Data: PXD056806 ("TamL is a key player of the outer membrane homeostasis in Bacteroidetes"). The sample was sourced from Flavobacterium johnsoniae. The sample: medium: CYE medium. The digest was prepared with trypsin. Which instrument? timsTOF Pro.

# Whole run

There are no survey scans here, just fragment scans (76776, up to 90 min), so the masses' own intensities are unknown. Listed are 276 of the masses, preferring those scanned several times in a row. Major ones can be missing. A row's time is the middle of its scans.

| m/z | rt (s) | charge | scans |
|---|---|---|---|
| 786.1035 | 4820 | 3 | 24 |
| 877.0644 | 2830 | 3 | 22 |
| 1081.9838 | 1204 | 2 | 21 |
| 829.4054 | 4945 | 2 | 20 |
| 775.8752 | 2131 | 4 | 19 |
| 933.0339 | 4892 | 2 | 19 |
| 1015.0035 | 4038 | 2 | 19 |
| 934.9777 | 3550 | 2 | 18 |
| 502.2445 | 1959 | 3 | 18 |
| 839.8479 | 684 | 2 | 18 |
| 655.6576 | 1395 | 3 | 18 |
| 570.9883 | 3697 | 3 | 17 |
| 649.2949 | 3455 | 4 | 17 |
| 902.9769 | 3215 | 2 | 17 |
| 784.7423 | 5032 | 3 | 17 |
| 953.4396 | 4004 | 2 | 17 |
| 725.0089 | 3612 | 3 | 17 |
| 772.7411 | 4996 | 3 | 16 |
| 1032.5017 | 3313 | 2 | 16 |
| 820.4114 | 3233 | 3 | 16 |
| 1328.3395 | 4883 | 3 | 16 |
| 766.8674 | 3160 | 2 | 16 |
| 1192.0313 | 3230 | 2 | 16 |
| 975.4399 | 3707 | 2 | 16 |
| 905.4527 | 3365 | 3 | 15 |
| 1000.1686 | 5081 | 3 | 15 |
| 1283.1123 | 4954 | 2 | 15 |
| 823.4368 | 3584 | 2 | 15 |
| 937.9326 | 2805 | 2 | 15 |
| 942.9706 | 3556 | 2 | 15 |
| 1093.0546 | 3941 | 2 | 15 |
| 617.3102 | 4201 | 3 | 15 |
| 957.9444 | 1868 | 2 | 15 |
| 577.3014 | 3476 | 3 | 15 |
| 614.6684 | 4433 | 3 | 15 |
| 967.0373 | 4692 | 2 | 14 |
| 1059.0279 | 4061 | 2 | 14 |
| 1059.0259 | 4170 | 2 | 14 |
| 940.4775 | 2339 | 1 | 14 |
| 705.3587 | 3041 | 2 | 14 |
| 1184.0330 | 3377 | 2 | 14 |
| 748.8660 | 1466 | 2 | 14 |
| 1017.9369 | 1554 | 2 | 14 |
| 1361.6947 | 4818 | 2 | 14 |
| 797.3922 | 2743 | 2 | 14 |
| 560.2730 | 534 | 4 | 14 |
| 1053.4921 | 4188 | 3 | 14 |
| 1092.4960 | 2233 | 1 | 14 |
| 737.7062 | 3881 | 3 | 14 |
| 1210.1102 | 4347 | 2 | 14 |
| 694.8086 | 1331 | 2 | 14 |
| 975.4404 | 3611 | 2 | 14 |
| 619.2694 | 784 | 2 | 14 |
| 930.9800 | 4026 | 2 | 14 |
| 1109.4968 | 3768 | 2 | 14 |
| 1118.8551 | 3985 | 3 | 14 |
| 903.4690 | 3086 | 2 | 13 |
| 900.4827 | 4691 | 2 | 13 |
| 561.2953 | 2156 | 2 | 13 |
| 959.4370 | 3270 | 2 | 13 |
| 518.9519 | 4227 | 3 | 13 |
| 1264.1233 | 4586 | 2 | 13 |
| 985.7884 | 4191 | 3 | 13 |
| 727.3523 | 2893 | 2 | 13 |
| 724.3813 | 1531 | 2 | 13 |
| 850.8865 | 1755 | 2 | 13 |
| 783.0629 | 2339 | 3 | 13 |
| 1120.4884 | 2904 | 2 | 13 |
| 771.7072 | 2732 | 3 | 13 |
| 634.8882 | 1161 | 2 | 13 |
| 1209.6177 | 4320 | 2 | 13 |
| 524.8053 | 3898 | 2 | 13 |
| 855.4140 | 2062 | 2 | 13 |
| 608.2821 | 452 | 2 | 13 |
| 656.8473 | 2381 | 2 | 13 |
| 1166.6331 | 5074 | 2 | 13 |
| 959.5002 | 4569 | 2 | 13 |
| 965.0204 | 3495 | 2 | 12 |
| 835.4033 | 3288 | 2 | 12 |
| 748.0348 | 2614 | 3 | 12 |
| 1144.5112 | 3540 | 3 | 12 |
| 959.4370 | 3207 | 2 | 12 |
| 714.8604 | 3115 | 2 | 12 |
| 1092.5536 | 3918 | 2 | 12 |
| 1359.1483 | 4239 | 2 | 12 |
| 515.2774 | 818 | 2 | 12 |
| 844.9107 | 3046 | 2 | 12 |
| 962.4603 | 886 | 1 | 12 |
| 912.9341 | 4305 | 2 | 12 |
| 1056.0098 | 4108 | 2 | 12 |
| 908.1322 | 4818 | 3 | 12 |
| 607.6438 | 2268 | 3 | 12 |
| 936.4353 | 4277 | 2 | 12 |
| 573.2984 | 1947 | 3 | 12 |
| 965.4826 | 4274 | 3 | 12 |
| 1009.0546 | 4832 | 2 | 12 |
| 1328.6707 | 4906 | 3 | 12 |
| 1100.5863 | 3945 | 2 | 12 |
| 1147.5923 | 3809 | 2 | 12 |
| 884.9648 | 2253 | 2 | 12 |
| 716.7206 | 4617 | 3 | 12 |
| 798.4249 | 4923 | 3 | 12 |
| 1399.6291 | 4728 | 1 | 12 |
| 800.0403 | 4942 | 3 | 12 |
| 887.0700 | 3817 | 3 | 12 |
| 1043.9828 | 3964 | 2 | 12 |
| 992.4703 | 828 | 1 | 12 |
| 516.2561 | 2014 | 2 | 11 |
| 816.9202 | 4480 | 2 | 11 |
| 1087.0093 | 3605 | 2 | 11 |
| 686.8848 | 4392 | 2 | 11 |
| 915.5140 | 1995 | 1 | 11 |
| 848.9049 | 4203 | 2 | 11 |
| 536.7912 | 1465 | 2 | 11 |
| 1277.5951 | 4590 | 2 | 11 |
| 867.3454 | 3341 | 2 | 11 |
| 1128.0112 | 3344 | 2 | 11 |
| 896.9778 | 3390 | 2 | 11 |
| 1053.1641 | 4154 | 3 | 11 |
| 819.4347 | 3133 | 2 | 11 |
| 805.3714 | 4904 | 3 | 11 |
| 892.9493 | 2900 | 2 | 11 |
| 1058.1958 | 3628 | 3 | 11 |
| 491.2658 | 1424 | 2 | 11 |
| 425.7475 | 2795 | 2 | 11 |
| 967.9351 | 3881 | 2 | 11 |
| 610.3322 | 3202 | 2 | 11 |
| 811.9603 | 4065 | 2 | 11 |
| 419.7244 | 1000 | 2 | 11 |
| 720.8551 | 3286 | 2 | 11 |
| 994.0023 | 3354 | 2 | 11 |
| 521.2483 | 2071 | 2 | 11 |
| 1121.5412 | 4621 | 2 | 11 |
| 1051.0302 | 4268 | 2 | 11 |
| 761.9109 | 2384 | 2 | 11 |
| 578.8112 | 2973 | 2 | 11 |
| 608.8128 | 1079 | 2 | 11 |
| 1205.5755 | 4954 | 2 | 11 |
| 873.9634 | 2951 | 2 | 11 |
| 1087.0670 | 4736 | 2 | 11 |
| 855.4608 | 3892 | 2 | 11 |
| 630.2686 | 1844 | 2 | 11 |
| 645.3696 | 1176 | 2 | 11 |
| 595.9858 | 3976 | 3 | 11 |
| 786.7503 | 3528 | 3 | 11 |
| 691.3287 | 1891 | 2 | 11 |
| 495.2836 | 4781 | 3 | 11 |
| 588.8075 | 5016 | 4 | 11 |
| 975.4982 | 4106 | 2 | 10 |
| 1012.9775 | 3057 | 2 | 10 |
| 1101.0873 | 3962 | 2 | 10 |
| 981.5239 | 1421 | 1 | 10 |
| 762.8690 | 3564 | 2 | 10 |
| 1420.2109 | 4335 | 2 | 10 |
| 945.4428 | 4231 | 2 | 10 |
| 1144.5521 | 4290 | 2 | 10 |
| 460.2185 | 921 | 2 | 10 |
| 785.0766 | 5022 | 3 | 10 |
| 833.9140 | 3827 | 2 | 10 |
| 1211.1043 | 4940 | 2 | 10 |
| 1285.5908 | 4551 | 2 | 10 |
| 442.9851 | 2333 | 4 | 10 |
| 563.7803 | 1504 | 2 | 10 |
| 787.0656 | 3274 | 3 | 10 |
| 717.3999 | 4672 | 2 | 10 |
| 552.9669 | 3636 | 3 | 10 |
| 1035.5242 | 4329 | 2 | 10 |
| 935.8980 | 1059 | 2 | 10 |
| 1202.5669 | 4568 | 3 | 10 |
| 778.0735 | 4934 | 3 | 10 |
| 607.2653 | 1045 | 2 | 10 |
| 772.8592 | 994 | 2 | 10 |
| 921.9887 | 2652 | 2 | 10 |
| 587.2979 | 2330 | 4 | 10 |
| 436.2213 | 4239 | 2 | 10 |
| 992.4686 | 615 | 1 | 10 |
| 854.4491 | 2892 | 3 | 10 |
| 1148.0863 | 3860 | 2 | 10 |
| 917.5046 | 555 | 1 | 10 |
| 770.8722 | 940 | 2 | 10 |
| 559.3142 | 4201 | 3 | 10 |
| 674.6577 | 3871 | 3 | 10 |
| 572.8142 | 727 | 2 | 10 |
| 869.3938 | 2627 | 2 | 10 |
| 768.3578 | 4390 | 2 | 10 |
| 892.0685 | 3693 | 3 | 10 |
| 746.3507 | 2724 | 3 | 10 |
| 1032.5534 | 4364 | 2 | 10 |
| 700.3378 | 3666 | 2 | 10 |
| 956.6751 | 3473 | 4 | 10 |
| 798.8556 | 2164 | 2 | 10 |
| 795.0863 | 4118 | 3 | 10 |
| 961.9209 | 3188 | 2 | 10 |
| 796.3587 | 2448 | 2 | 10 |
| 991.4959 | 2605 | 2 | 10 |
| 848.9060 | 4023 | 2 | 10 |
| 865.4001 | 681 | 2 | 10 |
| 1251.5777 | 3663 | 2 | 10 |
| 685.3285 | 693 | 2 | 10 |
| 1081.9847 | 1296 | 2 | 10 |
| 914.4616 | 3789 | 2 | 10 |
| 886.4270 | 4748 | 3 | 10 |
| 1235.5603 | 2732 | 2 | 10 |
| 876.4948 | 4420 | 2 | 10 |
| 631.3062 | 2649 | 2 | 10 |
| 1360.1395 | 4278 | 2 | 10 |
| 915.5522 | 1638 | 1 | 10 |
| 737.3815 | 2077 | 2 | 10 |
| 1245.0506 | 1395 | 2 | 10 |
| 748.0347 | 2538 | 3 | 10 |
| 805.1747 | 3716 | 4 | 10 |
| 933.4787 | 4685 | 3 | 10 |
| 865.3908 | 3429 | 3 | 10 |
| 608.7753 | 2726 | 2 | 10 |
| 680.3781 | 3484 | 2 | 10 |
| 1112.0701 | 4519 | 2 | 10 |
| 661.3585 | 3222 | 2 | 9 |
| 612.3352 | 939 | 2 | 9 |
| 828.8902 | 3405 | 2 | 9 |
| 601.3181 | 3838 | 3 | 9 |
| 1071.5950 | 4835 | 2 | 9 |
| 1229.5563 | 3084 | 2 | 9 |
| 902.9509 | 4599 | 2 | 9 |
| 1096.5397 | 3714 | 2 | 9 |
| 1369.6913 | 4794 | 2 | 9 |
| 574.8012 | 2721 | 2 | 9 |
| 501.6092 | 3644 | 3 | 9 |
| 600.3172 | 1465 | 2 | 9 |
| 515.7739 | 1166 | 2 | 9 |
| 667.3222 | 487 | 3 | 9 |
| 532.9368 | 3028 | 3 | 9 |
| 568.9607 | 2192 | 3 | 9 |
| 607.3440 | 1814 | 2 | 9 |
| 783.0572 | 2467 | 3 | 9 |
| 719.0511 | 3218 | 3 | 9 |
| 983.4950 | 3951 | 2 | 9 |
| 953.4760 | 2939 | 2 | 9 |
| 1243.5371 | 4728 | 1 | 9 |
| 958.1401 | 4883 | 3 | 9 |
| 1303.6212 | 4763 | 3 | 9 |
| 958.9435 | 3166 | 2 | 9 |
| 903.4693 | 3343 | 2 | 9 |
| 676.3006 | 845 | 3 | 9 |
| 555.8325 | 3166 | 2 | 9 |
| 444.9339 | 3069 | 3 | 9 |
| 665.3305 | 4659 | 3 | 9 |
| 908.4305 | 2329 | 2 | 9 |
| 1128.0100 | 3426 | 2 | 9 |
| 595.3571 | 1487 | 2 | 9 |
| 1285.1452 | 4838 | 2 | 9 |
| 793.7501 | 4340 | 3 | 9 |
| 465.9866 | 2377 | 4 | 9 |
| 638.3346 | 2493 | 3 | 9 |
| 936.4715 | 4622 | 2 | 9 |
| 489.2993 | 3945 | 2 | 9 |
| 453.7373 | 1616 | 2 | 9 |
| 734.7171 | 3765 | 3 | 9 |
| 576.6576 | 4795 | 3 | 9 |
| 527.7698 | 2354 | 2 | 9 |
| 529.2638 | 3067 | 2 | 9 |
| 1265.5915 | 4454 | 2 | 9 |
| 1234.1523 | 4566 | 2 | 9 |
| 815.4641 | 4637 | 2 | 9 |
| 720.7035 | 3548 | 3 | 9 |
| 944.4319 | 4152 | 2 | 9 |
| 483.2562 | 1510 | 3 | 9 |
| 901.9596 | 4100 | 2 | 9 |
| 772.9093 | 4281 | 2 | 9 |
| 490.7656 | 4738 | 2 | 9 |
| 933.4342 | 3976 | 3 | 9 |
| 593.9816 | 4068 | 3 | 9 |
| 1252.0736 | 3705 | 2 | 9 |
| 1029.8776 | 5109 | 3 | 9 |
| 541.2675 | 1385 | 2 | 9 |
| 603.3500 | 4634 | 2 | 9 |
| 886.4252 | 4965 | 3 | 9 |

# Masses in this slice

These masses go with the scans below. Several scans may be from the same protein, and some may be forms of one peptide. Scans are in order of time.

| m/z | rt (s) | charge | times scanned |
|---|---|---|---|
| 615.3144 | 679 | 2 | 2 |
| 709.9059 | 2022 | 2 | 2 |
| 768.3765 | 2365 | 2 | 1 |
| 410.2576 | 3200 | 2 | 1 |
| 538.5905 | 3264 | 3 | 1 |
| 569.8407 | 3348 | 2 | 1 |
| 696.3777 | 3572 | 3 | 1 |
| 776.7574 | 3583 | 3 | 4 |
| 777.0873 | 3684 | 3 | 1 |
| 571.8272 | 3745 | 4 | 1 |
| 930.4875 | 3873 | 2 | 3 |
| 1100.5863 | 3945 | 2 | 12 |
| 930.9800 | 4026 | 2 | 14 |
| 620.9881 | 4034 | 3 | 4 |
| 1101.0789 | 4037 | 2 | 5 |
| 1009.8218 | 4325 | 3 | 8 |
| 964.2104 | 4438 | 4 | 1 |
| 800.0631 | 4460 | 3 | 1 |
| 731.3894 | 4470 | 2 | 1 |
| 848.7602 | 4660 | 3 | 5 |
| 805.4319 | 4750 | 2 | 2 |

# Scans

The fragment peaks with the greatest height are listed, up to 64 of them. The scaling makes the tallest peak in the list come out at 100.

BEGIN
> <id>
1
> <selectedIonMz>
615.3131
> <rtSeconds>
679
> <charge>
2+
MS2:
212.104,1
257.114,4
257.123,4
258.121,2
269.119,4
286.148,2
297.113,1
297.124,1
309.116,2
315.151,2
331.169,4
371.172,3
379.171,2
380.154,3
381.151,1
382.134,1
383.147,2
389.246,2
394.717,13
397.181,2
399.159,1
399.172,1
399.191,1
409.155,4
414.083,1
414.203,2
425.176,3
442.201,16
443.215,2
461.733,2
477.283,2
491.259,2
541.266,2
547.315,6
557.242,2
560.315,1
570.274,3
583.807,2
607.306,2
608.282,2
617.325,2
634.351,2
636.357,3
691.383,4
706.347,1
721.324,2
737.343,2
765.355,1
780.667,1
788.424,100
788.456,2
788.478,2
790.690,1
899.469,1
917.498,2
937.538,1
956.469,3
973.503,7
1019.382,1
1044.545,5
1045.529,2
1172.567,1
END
Leading candidate: ANAGQPGSASTIR (prob. 99%)
Fragment ions: [(788.424, "y8+"), (442.201, "b5+"), (394.717, "y8++"), (973.503, "y10+"), (547.315, "y5+"), (1044.545, "y11+"), (691.383, "y7+"), (257.123, "b3+"), (425.176, "b5-NH3+"), (956.469, "y10-NH3+"), (389.246, "y3+"), (634.351, "y6+"), (617.325, "y6-NH3+"), (899.469, "y9-NH3+"), (297.124, "b4-NH3+")]

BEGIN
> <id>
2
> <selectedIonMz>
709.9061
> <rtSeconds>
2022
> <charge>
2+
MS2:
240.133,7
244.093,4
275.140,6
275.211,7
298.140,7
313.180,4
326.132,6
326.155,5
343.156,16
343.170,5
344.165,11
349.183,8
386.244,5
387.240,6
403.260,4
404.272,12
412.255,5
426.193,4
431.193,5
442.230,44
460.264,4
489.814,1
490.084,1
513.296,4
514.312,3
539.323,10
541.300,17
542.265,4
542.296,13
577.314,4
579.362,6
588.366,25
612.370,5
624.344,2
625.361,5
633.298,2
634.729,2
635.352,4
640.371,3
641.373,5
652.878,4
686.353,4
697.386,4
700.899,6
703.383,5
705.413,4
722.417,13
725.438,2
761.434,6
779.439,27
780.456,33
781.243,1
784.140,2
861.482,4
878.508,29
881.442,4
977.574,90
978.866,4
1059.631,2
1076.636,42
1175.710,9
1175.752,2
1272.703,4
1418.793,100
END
Leading candidate: NEVVVVGYGVQKK (prob. 99%)
Fragment ions: [(1418.793, "prec+"), (977.574, "y9+"), (442.230, "b4+"), (1076.636, "y10+"), (878.508, "y8+"), (779.439, "y7+"), (588.366, "y11++"), (541.300, "b5+"), (343.156, "b3+"), (722.417, "y6+"), (1175.710, "y11+"), (275.211, "y2+"), (700.899, "prec-H2O++"), (326.132, "b3-NH3+"), (612.370, "a6+"), (386.244, "y3-NH3+"), (244.093, "b2+"), (652.878, "y12++"), (403.260, "y3+"), (1272.703, "b12+"), (697.386, "b7+"), (861.482, "y8-NH3+"), (640.371, "b6+"), (1059.631, "y10-NH3+")]

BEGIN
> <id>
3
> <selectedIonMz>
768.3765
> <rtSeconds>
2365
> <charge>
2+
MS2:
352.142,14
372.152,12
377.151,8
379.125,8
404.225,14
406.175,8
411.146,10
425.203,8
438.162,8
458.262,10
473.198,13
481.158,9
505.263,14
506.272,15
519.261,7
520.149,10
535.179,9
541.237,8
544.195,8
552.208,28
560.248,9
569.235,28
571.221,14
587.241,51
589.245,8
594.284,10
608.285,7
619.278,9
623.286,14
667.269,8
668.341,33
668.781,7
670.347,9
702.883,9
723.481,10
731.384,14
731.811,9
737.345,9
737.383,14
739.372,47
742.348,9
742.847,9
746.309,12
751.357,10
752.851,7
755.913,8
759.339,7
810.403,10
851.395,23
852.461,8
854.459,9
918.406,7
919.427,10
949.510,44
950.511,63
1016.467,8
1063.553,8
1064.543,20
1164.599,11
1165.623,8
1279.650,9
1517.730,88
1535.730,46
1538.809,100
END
Leading candidate: QENTNPLAYTQTR (prob. 99%)
Fragment ions: [(587.241, "b5+"), (739.372, "y6+"), (949.510, "y8+"), (668.341, "y5+"), (569.235, "b5-H2O+"), (851.395, "b8-NH3+"), (404.225, "y3+"), (473.198, "b4+"), (372.152, "b3+"), (1164.599, "y10+"), (852.461, "y7+"), (667.269, "b6-NH3+"), (1063.553, "y9+")]

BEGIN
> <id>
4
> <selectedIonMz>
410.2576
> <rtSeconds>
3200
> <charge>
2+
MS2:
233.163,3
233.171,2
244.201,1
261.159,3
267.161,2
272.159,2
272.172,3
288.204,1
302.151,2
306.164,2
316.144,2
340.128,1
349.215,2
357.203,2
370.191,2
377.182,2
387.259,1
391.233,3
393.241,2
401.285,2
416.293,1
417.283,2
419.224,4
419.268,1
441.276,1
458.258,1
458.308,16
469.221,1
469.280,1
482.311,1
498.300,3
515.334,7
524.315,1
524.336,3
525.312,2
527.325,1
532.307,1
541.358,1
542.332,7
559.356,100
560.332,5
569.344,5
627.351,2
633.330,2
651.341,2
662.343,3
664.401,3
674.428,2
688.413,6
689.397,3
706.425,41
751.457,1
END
Leading candidate: IFTGIIR (prob. 99%)
Fragment ions: [(559.356, "y5+"), (706.425, "y6+"), (458.308, "y4+"), (542.332, "y5-NH3+"), (688.413, "y6-H2O+"), (419.224, "b4+"), (233.163, "a2+"), (261.159, "b2+"), (391.233, "a4+"), (689.397, "y6-NH3+"), (272.159, "internal TGI"), (401.285, "y3+"), (288.204, "y2+"), (441.276, "y4-NH3+"), (532.307, "b5+")]

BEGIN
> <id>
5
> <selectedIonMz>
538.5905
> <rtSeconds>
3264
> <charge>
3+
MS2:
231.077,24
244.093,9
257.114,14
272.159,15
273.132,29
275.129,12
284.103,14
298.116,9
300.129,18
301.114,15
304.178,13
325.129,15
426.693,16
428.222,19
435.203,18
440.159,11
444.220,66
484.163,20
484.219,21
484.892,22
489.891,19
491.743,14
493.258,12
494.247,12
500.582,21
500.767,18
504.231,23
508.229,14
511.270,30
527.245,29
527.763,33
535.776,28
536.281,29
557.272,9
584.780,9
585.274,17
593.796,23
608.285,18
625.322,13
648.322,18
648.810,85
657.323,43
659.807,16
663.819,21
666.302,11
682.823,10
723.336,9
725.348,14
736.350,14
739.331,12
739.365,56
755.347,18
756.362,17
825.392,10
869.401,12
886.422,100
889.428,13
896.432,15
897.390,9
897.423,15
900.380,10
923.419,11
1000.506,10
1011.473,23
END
Leading candidate: NWQDAIFNNHAQR (prob. 99%)
Fragment ions: [(886.422, "y7+"), (648.810, "y11-NH3++"), (739.365, "y6+"), (657.323, "y11++"), (511.270, "y4+"), (273.132, "a2+"), (536.281, "y9++ isotope"), (535.776, "y9++"), (435.203, "y7-NH3++"), (608.285, "y5-NH3+"), (648.322, "y11-H2O++"), (284.103, "b2-NH3+"), (491.743, "y8-NH3++"), (625.322, "y5+"), (869.401, "y7-NH3+"), (494.247, "y4-NH3+"), (584.780, "y10-NH3++")]

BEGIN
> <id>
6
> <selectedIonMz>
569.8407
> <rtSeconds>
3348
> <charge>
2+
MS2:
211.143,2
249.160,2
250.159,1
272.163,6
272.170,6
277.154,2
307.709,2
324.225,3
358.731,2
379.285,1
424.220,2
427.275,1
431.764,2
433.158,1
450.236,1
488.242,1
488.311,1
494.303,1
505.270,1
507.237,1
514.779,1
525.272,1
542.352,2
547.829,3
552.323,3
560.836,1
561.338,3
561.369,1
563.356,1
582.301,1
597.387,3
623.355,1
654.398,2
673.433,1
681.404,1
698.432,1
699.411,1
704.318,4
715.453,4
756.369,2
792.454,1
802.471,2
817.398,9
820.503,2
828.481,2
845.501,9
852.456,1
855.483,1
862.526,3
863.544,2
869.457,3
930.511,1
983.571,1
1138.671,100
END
Leading candidate: YIFTGIIRR (prob. 99%)
Fragment ions: [(1138.671, "prec+"), (845.501, "y7-NH3+"), (715.453, "y6+"), (597.387, "y5-NH3+"), (862.526, "y7+"), (561.338, "prec-NH3++"), (249.160, "a2+"), (431.764, "y7++"), (424.220, "b3+"), (307.709, "y5++"), (277.154, "b2+"), (560.836, "prec-H2O++"), (525.272, "b4+"), (698.432, "y6-NH3+"), (582.301, "b5+"), (488.311, "y8++"), (427.275, "y3-NH3+")]

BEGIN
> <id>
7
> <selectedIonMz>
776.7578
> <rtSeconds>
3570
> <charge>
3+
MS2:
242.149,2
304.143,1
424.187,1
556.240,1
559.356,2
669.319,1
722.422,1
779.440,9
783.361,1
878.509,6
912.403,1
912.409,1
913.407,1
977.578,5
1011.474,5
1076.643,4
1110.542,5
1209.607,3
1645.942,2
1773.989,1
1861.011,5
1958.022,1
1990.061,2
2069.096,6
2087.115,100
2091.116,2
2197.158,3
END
Relative to scan 2, the neutral mass is about 909.45 Da heavier. Recurring here: that scan's y6+, y7+, y8+, y9+ and y10+.
Leading candidate: LQPESQNLNEVVVVGYGVQKK (prob. 99%)
Fragment ions: [(2087.115, "y19+"), (779.440, "y7+"), (2069.096, "y19-H2O+"), (878.509, "y8+"), (977.578, "y9+"), (1861.011, "y17+"), (1076.643, "y10+"), (2197.158, "y20-H2O+"), (1990.061, "y18+"), (559.356, "y5+"), (242.149, "b2+"), (1645.942, "y15+"), (669.319, "internal PESQNL"), (722.422, "y6+"), (556.240, "internal PESQN"), (1773.989, "y16+")]

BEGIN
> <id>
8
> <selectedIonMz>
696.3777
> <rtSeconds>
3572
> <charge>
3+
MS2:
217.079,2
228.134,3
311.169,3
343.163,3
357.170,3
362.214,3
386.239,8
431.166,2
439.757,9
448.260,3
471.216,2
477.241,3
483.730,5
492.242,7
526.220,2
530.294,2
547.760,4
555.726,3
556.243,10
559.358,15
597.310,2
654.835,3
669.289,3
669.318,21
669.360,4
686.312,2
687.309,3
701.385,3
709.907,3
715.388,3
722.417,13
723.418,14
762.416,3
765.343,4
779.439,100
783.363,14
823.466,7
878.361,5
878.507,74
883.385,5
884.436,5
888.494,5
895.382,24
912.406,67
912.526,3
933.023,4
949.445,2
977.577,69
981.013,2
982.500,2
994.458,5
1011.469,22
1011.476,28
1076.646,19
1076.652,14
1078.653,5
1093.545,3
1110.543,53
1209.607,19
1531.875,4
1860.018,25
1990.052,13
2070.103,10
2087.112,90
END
Relative to scan 7, this peptide measures about 241.14 Da lighter. Recurring here: that scan's y5+, y6+, y7+, y8+, y9+, y10+ and y18+.
Leading candidate: PESQNLNEVVVVGYGVQKK (prob. 99%)
Fragment ions: [(779.439, "y7+"), (2087.112, "prec+"), (878.507, "y8+"), (977.577, "y9+"), (912.406, "b8+"), (1110.543, "b10+"), (1011.476, "b9+"), (895.382, "b8-NH3+"), (669.318, "b6+"), (1209.607, "b11+"), (1076.646, "y10+"), (559.358, "y5+"), (783.363, "b7+"), (722.417, "y6+"), (1990.052, "y18+"), (556.243, "b5+"), (439.757, "y8++"), (386.239, "y3-NH3+"), (823.466, "y15++"), (994.458, "b9-NH3+"), (765.343, "b7-H2O+"), (1531.875, "y14+"), (228.134, "internal NL"), (343.163, "internal NEV"), (701.385, "y13-NH3++"), (762.416, "y7-NH3+"), (709.907, "y13++"), (471.216, "internal NLNE")]

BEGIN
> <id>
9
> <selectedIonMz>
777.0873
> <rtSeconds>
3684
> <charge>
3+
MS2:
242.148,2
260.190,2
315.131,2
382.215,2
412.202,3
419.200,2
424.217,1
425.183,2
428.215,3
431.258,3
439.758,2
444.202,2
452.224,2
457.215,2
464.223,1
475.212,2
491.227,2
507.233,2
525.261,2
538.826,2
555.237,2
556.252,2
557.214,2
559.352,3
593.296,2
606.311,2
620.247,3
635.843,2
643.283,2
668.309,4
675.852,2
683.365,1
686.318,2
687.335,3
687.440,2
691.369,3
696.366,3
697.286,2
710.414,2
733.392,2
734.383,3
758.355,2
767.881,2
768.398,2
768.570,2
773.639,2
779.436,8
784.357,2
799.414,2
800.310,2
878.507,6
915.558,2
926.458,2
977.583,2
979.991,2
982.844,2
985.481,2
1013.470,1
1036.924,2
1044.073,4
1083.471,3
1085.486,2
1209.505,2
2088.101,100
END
Leading candidate: LQPESQNLNEVVVVGYGVQKK via the M+1 peak (prob. 35%); alternatively LQPESQN[Deamidated]LNEVVVVGYGVQKK (prob. 15%); alternatively LQPESQNLN[Deamidated]EVVVVGYGVQKK (prob. 15%); alternatively LQ[Deamidated]PESQNLNEVVVVGYGVQKK (prob. 10%)
Fragment ions (top candidate): [(779.436, "y7+"), (878.507, "y8+"), (1044.073, "y19++"), (559.352, "y5+"), (977.583, "y9+"), (242.148, "b2+"), (538.826, "y10++"), (439.758, "y8++")]

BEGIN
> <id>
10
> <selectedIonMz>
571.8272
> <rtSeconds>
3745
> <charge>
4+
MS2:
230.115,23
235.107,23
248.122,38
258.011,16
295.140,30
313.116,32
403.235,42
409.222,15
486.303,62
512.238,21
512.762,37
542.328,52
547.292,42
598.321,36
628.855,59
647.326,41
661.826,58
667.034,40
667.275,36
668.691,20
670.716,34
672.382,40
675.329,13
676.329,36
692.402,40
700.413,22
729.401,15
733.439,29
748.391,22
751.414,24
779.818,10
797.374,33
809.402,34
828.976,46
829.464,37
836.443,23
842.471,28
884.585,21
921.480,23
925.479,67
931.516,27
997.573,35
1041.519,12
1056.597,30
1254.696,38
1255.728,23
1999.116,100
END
Leading candidate: SVVTGAISSVKGKDLENLPITR (prob. 60%)
Fragment ions: [(1999.116, "y19+"), (486.303, "y4+"), (692.402, "y12++"), (842.471, "y7+")]

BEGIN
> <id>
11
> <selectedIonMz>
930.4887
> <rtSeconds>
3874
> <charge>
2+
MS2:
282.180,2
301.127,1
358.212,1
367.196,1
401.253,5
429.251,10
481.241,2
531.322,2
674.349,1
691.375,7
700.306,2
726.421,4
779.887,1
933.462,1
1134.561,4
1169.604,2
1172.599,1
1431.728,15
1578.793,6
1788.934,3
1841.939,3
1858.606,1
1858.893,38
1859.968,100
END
Leading candidate: APLFPTVNGSGQPINYGK (prob. 90%)
Fragment ions: [(1859.968, "prec+"), (1431.728, "y14+"), (429.251, "b4+"), (691.375, "y6+"), (1578.793, "y15+"), (401.253, "a4+"), (726.421, "b7+"), (1134.561, "y11+"), (1788.934, "y17+"), (1169.604, "b12+"), (481.241, "y4+"), (282.180, "b3+"), (358.212, "internal PLF"), (674.349, "y6-NH3+"), (367.196, "y3+")]

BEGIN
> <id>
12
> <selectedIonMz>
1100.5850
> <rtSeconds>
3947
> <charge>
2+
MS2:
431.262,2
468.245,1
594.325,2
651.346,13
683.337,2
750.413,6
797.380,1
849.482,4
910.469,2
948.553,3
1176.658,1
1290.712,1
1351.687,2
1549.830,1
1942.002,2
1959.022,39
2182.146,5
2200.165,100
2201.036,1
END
Against scan 7, the neutral mass is about 128.10 Da lighter. Moved by the same mass: that scan's y5+ to 431.262 (y4+ here), y6+ to 594.325 (y5+ here), y7+ to 651.346 (y6+ here), y8+ to 750.413 (y7+ here), y9+ to 849.482 (y8+ here).
Leading candidate: LQPESQNLNEVVVVGYGVQK (prob. 99%)
Fragment ions: [(2200.165, "prec+"), (1959.022, "y18+"), (651.346, "y6+"), (750.413, "y7+"), (849.482, "y8+"), (948.553, "y9+"), (431.262, "y4+"), (1942.002, "y18-NH3+"), (910.469, "b8+"), (683.337, "b6+"), (1351.687, "b12+"), (594.325, "y5+"), (1549.830, "b14+"), (797.380, "b7+"), (1176.658, "y11+"), (468.245, "b4+"), (1290.712, "y12+")]

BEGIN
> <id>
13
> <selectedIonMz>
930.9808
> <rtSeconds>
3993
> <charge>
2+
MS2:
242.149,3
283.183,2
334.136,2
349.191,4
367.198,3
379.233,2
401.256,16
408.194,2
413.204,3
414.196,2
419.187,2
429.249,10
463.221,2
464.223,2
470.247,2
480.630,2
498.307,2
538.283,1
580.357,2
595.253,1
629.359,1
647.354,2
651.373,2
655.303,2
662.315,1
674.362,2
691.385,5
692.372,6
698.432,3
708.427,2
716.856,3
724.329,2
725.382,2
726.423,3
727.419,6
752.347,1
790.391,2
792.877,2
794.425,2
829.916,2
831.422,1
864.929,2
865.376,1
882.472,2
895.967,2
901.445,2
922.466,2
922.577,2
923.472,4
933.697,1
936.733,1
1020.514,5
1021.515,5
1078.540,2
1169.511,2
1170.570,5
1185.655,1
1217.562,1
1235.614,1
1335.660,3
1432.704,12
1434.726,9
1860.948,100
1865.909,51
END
Against scan 11, this peptide measures about 0.98 Da heavier. The peaks in common include that scan's b4+, b7+, y3+ and y6+. Moved by the same mass: scan 11's b12+ to 1170.570, y14+ to 1432.704.
Leading candidate: APLFPTVN[Deamidated]GSGQPINYGK (prob. 70%)
Fragment ions: [(1860.948, "prec+"), (401.256, "a4+"), (1432.704, "y14+"), (429.249, "b4+"), (1021.515, "y10+ isotope"), (1170.570, "b12+"), (1020.514, "y10+"), (691.385, "y6+"), (367.198, "y3+"), (1335.660, "y13+"), (716.856, "y14++"), (726.423, "b7+"), (790.391, "y15++"), (922.466, "prec-NH3++"), (674.362, "y6-NH3+"), (1217.562, "y12-NH3+")]

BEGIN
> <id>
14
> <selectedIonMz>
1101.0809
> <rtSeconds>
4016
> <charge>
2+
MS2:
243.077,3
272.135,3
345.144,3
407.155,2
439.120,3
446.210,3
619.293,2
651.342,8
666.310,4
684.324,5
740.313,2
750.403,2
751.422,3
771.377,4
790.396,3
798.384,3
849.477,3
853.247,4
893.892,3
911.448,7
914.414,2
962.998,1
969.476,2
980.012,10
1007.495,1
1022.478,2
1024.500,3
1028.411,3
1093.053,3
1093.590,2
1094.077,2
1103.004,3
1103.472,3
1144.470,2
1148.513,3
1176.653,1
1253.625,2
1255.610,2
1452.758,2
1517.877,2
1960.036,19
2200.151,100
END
Against scan 12, this peptide measures about 0.99 Da heavier. The peaks in common include that scan's y6+, y7+, y8+ and y11+. Shifted by that mass: that scan's b6+ to 684.324, b8+ to 911.448.
Leading candidate: LQ[Deamidated]PESQNLNEVVVVGYGVQK (prob. 80%)
Fragment ions: [(980.012, "y18++"), (651.342, "y6+"), (911.448, "b8+"), (684.324, "b6+"), (666.310, "b6-H2O+"), (849.477, "y8+"), (750.403, "y7+"), (1253.625, "b11+"), (1007.495, "b9-H2O+"), (1176.653, "y11+")]

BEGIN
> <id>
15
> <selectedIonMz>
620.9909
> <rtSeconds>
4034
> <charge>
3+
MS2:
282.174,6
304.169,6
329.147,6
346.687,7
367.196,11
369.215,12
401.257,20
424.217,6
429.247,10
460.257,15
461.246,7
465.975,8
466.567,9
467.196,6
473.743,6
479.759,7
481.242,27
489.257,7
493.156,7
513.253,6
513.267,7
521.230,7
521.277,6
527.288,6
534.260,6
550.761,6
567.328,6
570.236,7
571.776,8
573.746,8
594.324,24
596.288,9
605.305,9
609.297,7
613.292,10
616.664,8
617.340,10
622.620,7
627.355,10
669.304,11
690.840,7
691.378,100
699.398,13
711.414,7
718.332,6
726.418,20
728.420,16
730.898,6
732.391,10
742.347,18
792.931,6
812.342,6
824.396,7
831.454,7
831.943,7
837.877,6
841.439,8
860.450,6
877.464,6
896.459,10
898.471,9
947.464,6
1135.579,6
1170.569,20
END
Relative to scan 11, the neutral mass is about 0.99 Da heavier. Shared peaks include scan 11's b4+, b7+, y3+, y4+ and y6+. Shifted by that mass: scan 11's b12+ to 1170.569.
Leading candidate: APLFPTVN[Deamidated]GSGQPINYGK (prob. 95%)
Fragment ions: [(691.378, "y6+"), (481.242, "y4+"), (594.324, "y5+"), (726.418, "b7+"), (1170.569, "b12+"), (401.257, "a4+"), (367.196, "y3+"), (627.355, "b6+"), (429.247, "b4+"), (898.471, "b9+"), (841.439, "b8+"), (609.297, "y12-NH3++"), (473.743, "y9-NH3++")]

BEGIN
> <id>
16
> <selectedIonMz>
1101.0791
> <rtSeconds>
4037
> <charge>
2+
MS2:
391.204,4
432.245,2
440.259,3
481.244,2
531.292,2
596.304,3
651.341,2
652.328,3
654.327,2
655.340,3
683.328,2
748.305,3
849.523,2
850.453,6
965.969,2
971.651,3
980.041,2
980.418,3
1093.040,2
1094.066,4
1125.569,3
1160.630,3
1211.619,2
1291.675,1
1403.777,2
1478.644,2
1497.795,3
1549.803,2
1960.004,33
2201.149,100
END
Compared with scan 12, this peptide measures about 0.99 Da heavier. The peaks in common include scan 12's b6+ and b14+. Shifted by that mass: that scan's y4+ to 432.245, y6+ to 652.328, y8+ to 850.453, y12+ to 1291.675, y18+ to 1960.004.
Leading candidate: LQPESQNLNEVVVVGYGVQ[Deamidated]K (prob. 80%)
Fragment ions: [(1960.004, "y18+"), (850.453, "y8+"), (1160.630, "y11-NH3+"), (652.328, "y6+"), (683.328, "b6+"), (432.245, "y4+"), (1549.803, "b14+"), (1291.675, "y12+")]

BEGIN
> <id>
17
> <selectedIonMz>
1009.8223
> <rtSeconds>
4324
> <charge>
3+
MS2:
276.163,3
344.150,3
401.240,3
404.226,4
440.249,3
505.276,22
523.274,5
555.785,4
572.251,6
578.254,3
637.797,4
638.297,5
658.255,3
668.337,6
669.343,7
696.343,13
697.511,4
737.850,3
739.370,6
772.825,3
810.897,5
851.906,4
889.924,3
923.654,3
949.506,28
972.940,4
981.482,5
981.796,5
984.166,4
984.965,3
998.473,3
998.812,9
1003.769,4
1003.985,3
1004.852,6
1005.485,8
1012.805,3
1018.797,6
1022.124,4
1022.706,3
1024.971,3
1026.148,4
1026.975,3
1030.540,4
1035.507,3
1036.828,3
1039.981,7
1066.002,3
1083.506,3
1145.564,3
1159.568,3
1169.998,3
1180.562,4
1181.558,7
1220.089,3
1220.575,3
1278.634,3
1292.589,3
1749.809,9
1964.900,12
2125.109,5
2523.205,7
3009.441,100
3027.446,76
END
Relative to scan 3, this peptide measures about 1491.71 Da heavier. Shared peaks include that scan's y3+, y5+, y6+ and y8+. Moved by the same mass: that scan's b4+ to 1964.900 (b18+ here).
Leading candidate: DANGHYYGISTIVTQENTNPLAYTQTR (prob. 90%)
Fragment ions: [(3027.446, "prec+"), (949.506, "y8+"), (505.276, "y4+"), (696.343, "b13++"), (1964.900, "b18+"), (1749.809, "b16+"), (2523.205, "b23+"), (1039.981, "b19++"), (739.370, "y6+"), (668.337, "y5+"), (810.897, "b15++"), (638.297, "b12-NH3++"), (523.274, "y9-H2O++"), (404.226, "y3+"), (1180.562, "b22++"), (637.797, "b12-H2O++"), (276.163, "y2+"), (1292.589, "b12+"), (737.850, "b14-H2O++"), (658.255, "b6+"), (1278.634, "y11+"), (401.240, "internal STIV")]

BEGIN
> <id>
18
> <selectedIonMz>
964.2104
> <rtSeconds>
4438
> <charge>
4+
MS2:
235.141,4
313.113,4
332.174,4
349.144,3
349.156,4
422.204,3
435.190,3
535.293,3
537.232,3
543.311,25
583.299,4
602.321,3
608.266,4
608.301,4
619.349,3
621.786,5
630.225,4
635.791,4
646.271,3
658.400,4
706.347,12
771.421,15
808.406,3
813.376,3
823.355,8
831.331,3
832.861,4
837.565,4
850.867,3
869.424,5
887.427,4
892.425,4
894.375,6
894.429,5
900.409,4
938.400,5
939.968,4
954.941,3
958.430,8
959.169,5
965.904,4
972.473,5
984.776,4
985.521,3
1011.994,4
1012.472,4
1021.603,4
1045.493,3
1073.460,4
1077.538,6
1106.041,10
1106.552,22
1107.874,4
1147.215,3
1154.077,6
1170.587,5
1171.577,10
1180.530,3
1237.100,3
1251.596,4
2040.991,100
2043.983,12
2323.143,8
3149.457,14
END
Leading candidate: GTYVDGITSGNDATYQGIPATTHDEASFNVDIPLADK (prob. 90%)
Fragment ions: [(2040.991, "y19+"), (543.311, "y5+"), (1106.552, "y21++ isotope"), (771.421, "y7+"), (706.347, "b7+"), (1106.041, "y21++"), (1077.538, "y20++"), (894.429, "b9+"), (972.473, "y18++"), (1012.472, "y19-NH3++"), (1251.596, "y23++"), (1011.994, "y19-H2O++"), (435.190, "internal YVDG"), (1180.530, "b12+")]

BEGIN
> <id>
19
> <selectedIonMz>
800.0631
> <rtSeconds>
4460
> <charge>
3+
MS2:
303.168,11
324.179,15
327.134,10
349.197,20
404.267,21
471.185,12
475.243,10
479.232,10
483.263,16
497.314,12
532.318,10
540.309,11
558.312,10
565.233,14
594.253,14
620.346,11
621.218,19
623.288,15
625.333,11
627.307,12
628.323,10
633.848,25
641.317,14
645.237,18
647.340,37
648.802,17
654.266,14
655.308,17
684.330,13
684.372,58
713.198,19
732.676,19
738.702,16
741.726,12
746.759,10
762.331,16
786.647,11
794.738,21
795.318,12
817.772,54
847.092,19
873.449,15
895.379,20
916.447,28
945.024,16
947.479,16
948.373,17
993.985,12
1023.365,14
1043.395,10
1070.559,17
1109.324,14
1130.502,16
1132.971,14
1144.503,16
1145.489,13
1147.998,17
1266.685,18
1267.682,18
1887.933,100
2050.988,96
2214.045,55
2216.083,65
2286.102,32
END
Leading candidate: LAYYGSDNFTPVFYLN[Deamidated]GATKR (prob. 99%)
Fragment ions: [(1887.933, "y17+"), (2050.988, "y18+"), (684.372, "y12++"), (2214.045, "y19+"), (647.340, "y6+"), (633.848, "y11++"), (404.267, "y3+"), (1267.682, "y11+ isotope"), (1266.685, "y11+"), (655.308, "b6+"), (1070.559, "y9+"), (324.179, "y6++"), (684.330, "y18+++"), (471.185, "internal YYGS"), (625.333, "y11-NH3++"), (620.346, "internal PVFYL"), (532.318, "y5+")]

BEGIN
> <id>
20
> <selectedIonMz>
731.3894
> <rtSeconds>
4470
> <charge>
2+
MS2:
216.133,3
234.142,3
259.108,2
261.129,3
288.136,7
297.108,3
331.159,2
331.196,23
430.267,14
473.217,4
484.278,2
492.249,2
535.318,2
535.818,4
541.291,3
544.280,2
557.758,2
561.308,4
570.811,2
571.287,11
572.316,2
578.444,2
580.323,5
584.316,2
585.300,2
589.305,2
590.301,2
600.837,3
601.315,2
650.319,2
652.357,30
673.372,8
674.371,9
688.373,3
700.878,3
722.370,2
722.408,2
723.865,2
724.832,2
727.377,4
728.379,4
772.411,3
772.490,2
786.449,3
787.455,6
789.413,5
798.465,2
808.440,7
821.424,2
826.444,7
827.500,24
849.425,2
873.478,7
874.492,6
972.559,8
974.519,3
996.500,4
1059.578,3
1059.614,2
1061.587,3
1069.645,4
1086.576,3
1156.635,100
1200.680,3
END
Leading candidate: GTFPSVSLGWVPSK (prob. 99%)
Fragment ions: [(1156.635, "y11+"), (652.357, "y12++"), (331.196, "y3+"), (430.267, "y4+"), (571.287, "b6-H2O+"), (972.559, "y9+"), (673.372, "y6+"), (288.136, "b3-H2O+"), (873.478, "y8+"), (789.413, "b8+"), (1059.578, "y10+"), (234.142, "y2+"), (786.449, "y7+"), (216.133, "y2-H2O+"), (484.278, "internal PSVSL"), (589.305, "b6+")]

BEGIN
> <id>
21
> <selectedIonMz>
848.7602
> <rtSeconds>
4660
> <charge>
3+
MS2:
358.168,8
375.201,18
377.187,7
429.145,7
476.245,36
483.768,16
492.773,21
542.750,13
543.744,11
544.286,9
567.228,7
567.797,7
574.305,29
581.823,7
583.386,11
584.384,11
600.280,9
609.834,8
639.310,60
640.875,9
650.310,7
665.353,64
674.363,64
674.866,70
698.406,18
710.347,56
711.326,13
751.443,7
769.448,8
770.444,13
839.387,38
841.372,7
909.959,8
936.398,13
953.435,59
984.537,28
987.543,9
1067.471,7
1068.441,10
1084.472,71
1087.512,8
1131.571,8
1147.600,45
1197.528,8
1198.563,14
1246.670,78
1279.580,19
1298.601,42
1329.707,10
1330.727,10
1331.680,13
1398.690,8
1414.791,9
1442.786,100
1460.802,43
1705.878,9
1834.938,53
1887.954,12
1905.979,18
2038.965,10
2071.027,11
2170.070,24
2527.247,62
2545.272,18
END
Leading candidate: KIDLLDASQYVTIMNEAYTNGGK (prob. 99%)
Fragment ions: [(1442.786, "b13-H2O+"), (1246.670, "b11+"), (1084.472, "y10+"), (674.866, "b12++ isotope"), (665.353, "b12-H2O++"), (674.363, "b12++"), (639.310, "y6+"), (953.435, "y9+"), (710.347, "y7+"), (1834.938, "b16+"), (1147.600, "b10+"), (1460.802, "b13+"), (1298.601, "y12+"), (839.387, "y8+"), (476.245, "y5+"), (574.305, "b10++"), (984.537, "b9+"), (2170.070, "b19+"), (492.773, "b9++"), (1905.979, "b17+"), (375.201, "y4+"), (698.406, "b6+"), (483.768, "b9-H2O++"), (936.398, "y9-NH3+"), (1887.954, "b17-H2O+"), (583.386, "b5+"), (1329.707, "b12-H2O+"), (1705.878, "b15+"), (358.168, "y4-NH3+"), (769.448, "b7+"), (751.443, "b7-H2O+")]

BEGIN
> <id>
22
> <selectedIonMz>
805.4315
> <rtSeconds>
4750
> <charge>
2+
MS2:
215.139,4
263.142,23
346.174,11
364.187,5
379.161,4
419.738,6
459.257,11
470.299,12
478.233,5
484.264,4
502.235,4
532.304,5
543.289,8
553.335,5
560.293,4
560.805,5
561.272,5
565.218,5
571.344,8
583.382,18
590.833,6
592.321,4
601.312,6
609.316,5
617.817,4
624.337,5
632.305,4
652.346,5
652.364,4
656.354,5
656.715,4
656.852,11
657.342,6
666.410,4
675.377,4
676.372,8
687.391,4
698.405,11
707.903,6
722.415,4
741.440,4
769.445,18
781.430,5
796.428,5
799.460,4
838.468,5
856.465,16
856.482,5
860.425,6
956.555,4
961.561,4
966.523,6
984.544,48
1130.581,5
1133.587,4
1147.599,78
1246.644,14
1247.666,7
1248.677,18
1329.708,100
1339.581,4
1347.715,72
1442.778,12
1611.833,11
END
Compared with scan 21, the neutral mass is about 934.41 Da lighter. The peaks in common include scan 21's b5+, b6+, b7+, b9+, b10+ and b11+. Moved by the same mass: scan 21's y12+ to 364.187 (y3+ here).
Leading candidate: KIDLLDASQYVTIM (prob. 99%)
Fragment ions: [(1329.708, "b12-H2O+"), (1147.599, "b10+"), (1347.715, "b12+"), (984.544, "b9+"), (263.142, "y2+"), (583.382, "b5+"), (769.445, "b7+"), (1246.644, "b11+"), (470.299, "b4+"), (1442.778, "b13-H2O+"), (698.405, "b6+"), (346.174, "y3-H2O+"), (419.738, "b8-H2O++"), (966.523, "b9-H2O+"), (364.187, "y3+"), (478.233, "internal SQYV"), (796.428, "prec-H2O++"), (838.468, "b8-H2O+"), (856.482, "b8+"), (1130.581, "b10-NH3+"), (379.161, "internal SQY"), (215.139, "internal TI"), (484.264, "b9-NH3++")]

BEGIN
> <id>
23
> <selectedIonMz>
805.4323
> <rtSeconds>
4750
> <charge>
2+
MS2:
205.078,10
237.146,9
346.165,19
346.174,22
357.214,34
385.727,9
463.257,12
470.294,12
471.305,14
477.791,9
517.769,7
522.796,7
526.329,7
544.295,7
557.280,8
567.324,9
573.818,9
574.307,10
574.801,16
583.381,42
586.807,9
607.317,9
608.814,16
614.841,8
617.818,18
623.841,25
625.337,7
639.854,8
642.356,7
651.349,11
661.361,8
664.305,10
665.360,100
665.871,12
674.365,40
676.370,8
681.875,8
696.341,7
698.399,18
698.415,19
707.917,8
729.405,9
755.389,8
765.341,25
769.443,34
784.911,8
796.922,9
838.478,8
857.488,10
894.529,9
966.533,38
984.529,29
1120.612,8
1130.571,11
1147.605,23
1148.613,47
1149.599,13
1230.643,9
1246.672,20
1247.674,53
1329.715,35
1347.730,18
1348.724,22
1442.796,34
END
The same precursor as scan 22 and at about the same time. Shared peaks include scan 22's b4+, b5+, b6+, b7+, b9+, b10+ and b12+.
Leading candidate: KIDLLDASQYVTIM (prob. 99%)
Fragment ions: [(665.360, "b12-H2O++"), (583.381, "b5+"), (674.365, "b12++"), (966.533, "b9-H2O+"), (1329.715, "b12-H2O+"), (769.443, "b7+"), (357.214, "b3+"), (1442.796, "b13-H2O+"), (984.529, "b9+"), (623.841, "b11++"), (1147.605, "b10+"), (346.174, "y3-H2O+"), (1348.724, "b12+ isotope"), (1246.672, "b11+"), (698.415, "b6+"), (1347.730, "b12+"), (470.294, "b4+"), (463.257, "y4+"), (1130.571, "b10-NH3+"), (574.307, "b10++"), (796.922, "prec-NH3++"), (614.841, "b11-H2O++"), (838.478, "b8-H2O+")]

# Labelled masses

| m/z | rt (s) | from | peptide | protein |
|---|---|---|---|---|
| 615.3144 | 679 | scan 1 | ANAGQPGSASTIR | TonB-linked outer membrane protein, SusC/RagA family (A0A1M5GE35) |
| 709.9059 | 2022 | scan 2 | NEVVVVGYGVQKK | TonB-linked outer membrane protein, SusC/RagA family (A0A1M5GE35) |
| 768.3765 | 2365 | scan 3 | QENTNPLAYTQTR | TonB-linked outer membrane protein, SusC/RagA family (A0A1M5GE35) |
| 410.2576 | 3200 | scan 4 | IFTGIIR | TonB-linked outer membrane protein, SusC/RagA family (A0A1M5GE35) |
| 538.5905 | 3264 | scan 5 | NWQDAIFNNHAQR | TonB-linked outer membrane protein, SusC/RagA family (A0A1M5GE35) |
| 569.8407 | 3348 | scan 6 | YIFTGIIRR | TonB-linked outer membrane protein, SusC/RagA family (A0A1M5GE35) |
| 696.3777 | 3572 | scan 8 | PESQNLNEVVVVGYGVQKK | TonB-linked outer membrane protein, SusC/RagA family (A0A1M5GE35) |
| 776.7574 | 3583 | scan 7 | LQPESQNLNEVVVVGYGVQKK | TonB-linked outer membrane protein, SusC/RagA family (A0A1M5GE35) |
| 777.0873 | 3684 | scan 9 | LQPESQNLNEVVVVGYGVQKK via the M+1 peak (only a guess) | TonB-linked outer membrane protein, SusC/RagA family (A0A1M5GE35), if the peptide is right |
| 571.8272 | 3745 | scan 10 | SVVTGAISSVKGKDLENLPITR (uncertain) | TonB-linked outer membrane protein, SusC/RagA family (A0A1M5GE35), if the peptide is right |
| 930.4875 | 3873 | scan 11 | APLFPTVNGSGQPINYGK | TonB-linked outer membrane protein, SusC/RagA family (A0A1M5GE35) |
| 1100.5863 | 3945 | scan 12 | LQPESQNLNEVVVVGYGVQK | TonB-linked outer membrane protein, SusC/RagA family (A0A1M5GE35) |
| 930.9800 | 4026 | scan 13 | APLFPTVN[Deamidated]GSGQPINYGK (uncertain) | TonB-linked outer membrane protein, SusC/RagA family (A0A1M5GE35), if the peptide is right |
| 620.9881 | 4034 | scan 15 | APLFPTVN[Deamidated]GSGQPINYGK | TonB-linked outer membrane protein, SusC/RagA family (A0A1M5GE35) |
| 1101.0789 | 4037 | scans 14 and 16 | LQ[Deamidated]PESQNLNEVVVVGYGVQK (uncertain) | TonB-linked outer membrane protein, SusC/RagA family (A0A1M5GE35), if the peptide is right |
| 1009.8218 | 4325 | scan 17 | DANGHYYGISTIVTQENTNPLAYTQTR | TonB-linked outer membrane protein, SusC/RagA family (A0A1M5GE35) |
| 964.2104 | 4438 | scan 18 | GTYVDGITSGNDATYQGIPATTHDEASFNVDIPLADK | TonB-linked outer membrane protein, SusC/RagA family (A0A1M5GE35) |
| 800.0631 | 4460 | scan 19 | LAYYGSDNFTPVFYLN[Deamidated]GATKR | TonB-linked outer membrane protein, SusC/RagA family (A0A1M5GE35) |
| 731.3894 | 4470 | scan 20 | GTFPSVSLGWVPSK | TonB-linked outer membrane protein, SusC/RagA family (A0A1M5GE35) |
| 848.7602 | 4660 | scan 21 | KIDLLDASQYVTIMNEAYTNGGK | TonB-linked outer membrane protein, SusC/RagA family (A0A1M5GE35) |
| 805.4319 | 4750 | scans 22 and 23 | KIDLLDASQYVTIM | TonB-linked outer membrane protein, SusC/RagA family (A0A1M5GE35) |

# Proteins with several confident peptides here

- Scans 1, 2, 3, 4, 5, 6, 7, 8, 11, 12, 15, 17, 18, 19, 20, 21, 22 and 23: 16 peptides of TonB-linked outer membrane protein, SusC/RagA family (SAMN05444388_101374, A0A1M5GE35). These scans cover residues 95-115, 153-165, 251-291, 294-306, 420-446, 480-500, 539-575, 604-612 and 625-638 of its 1049 residues. Scans 9, 10, 13, 14 and 16 may belong here too.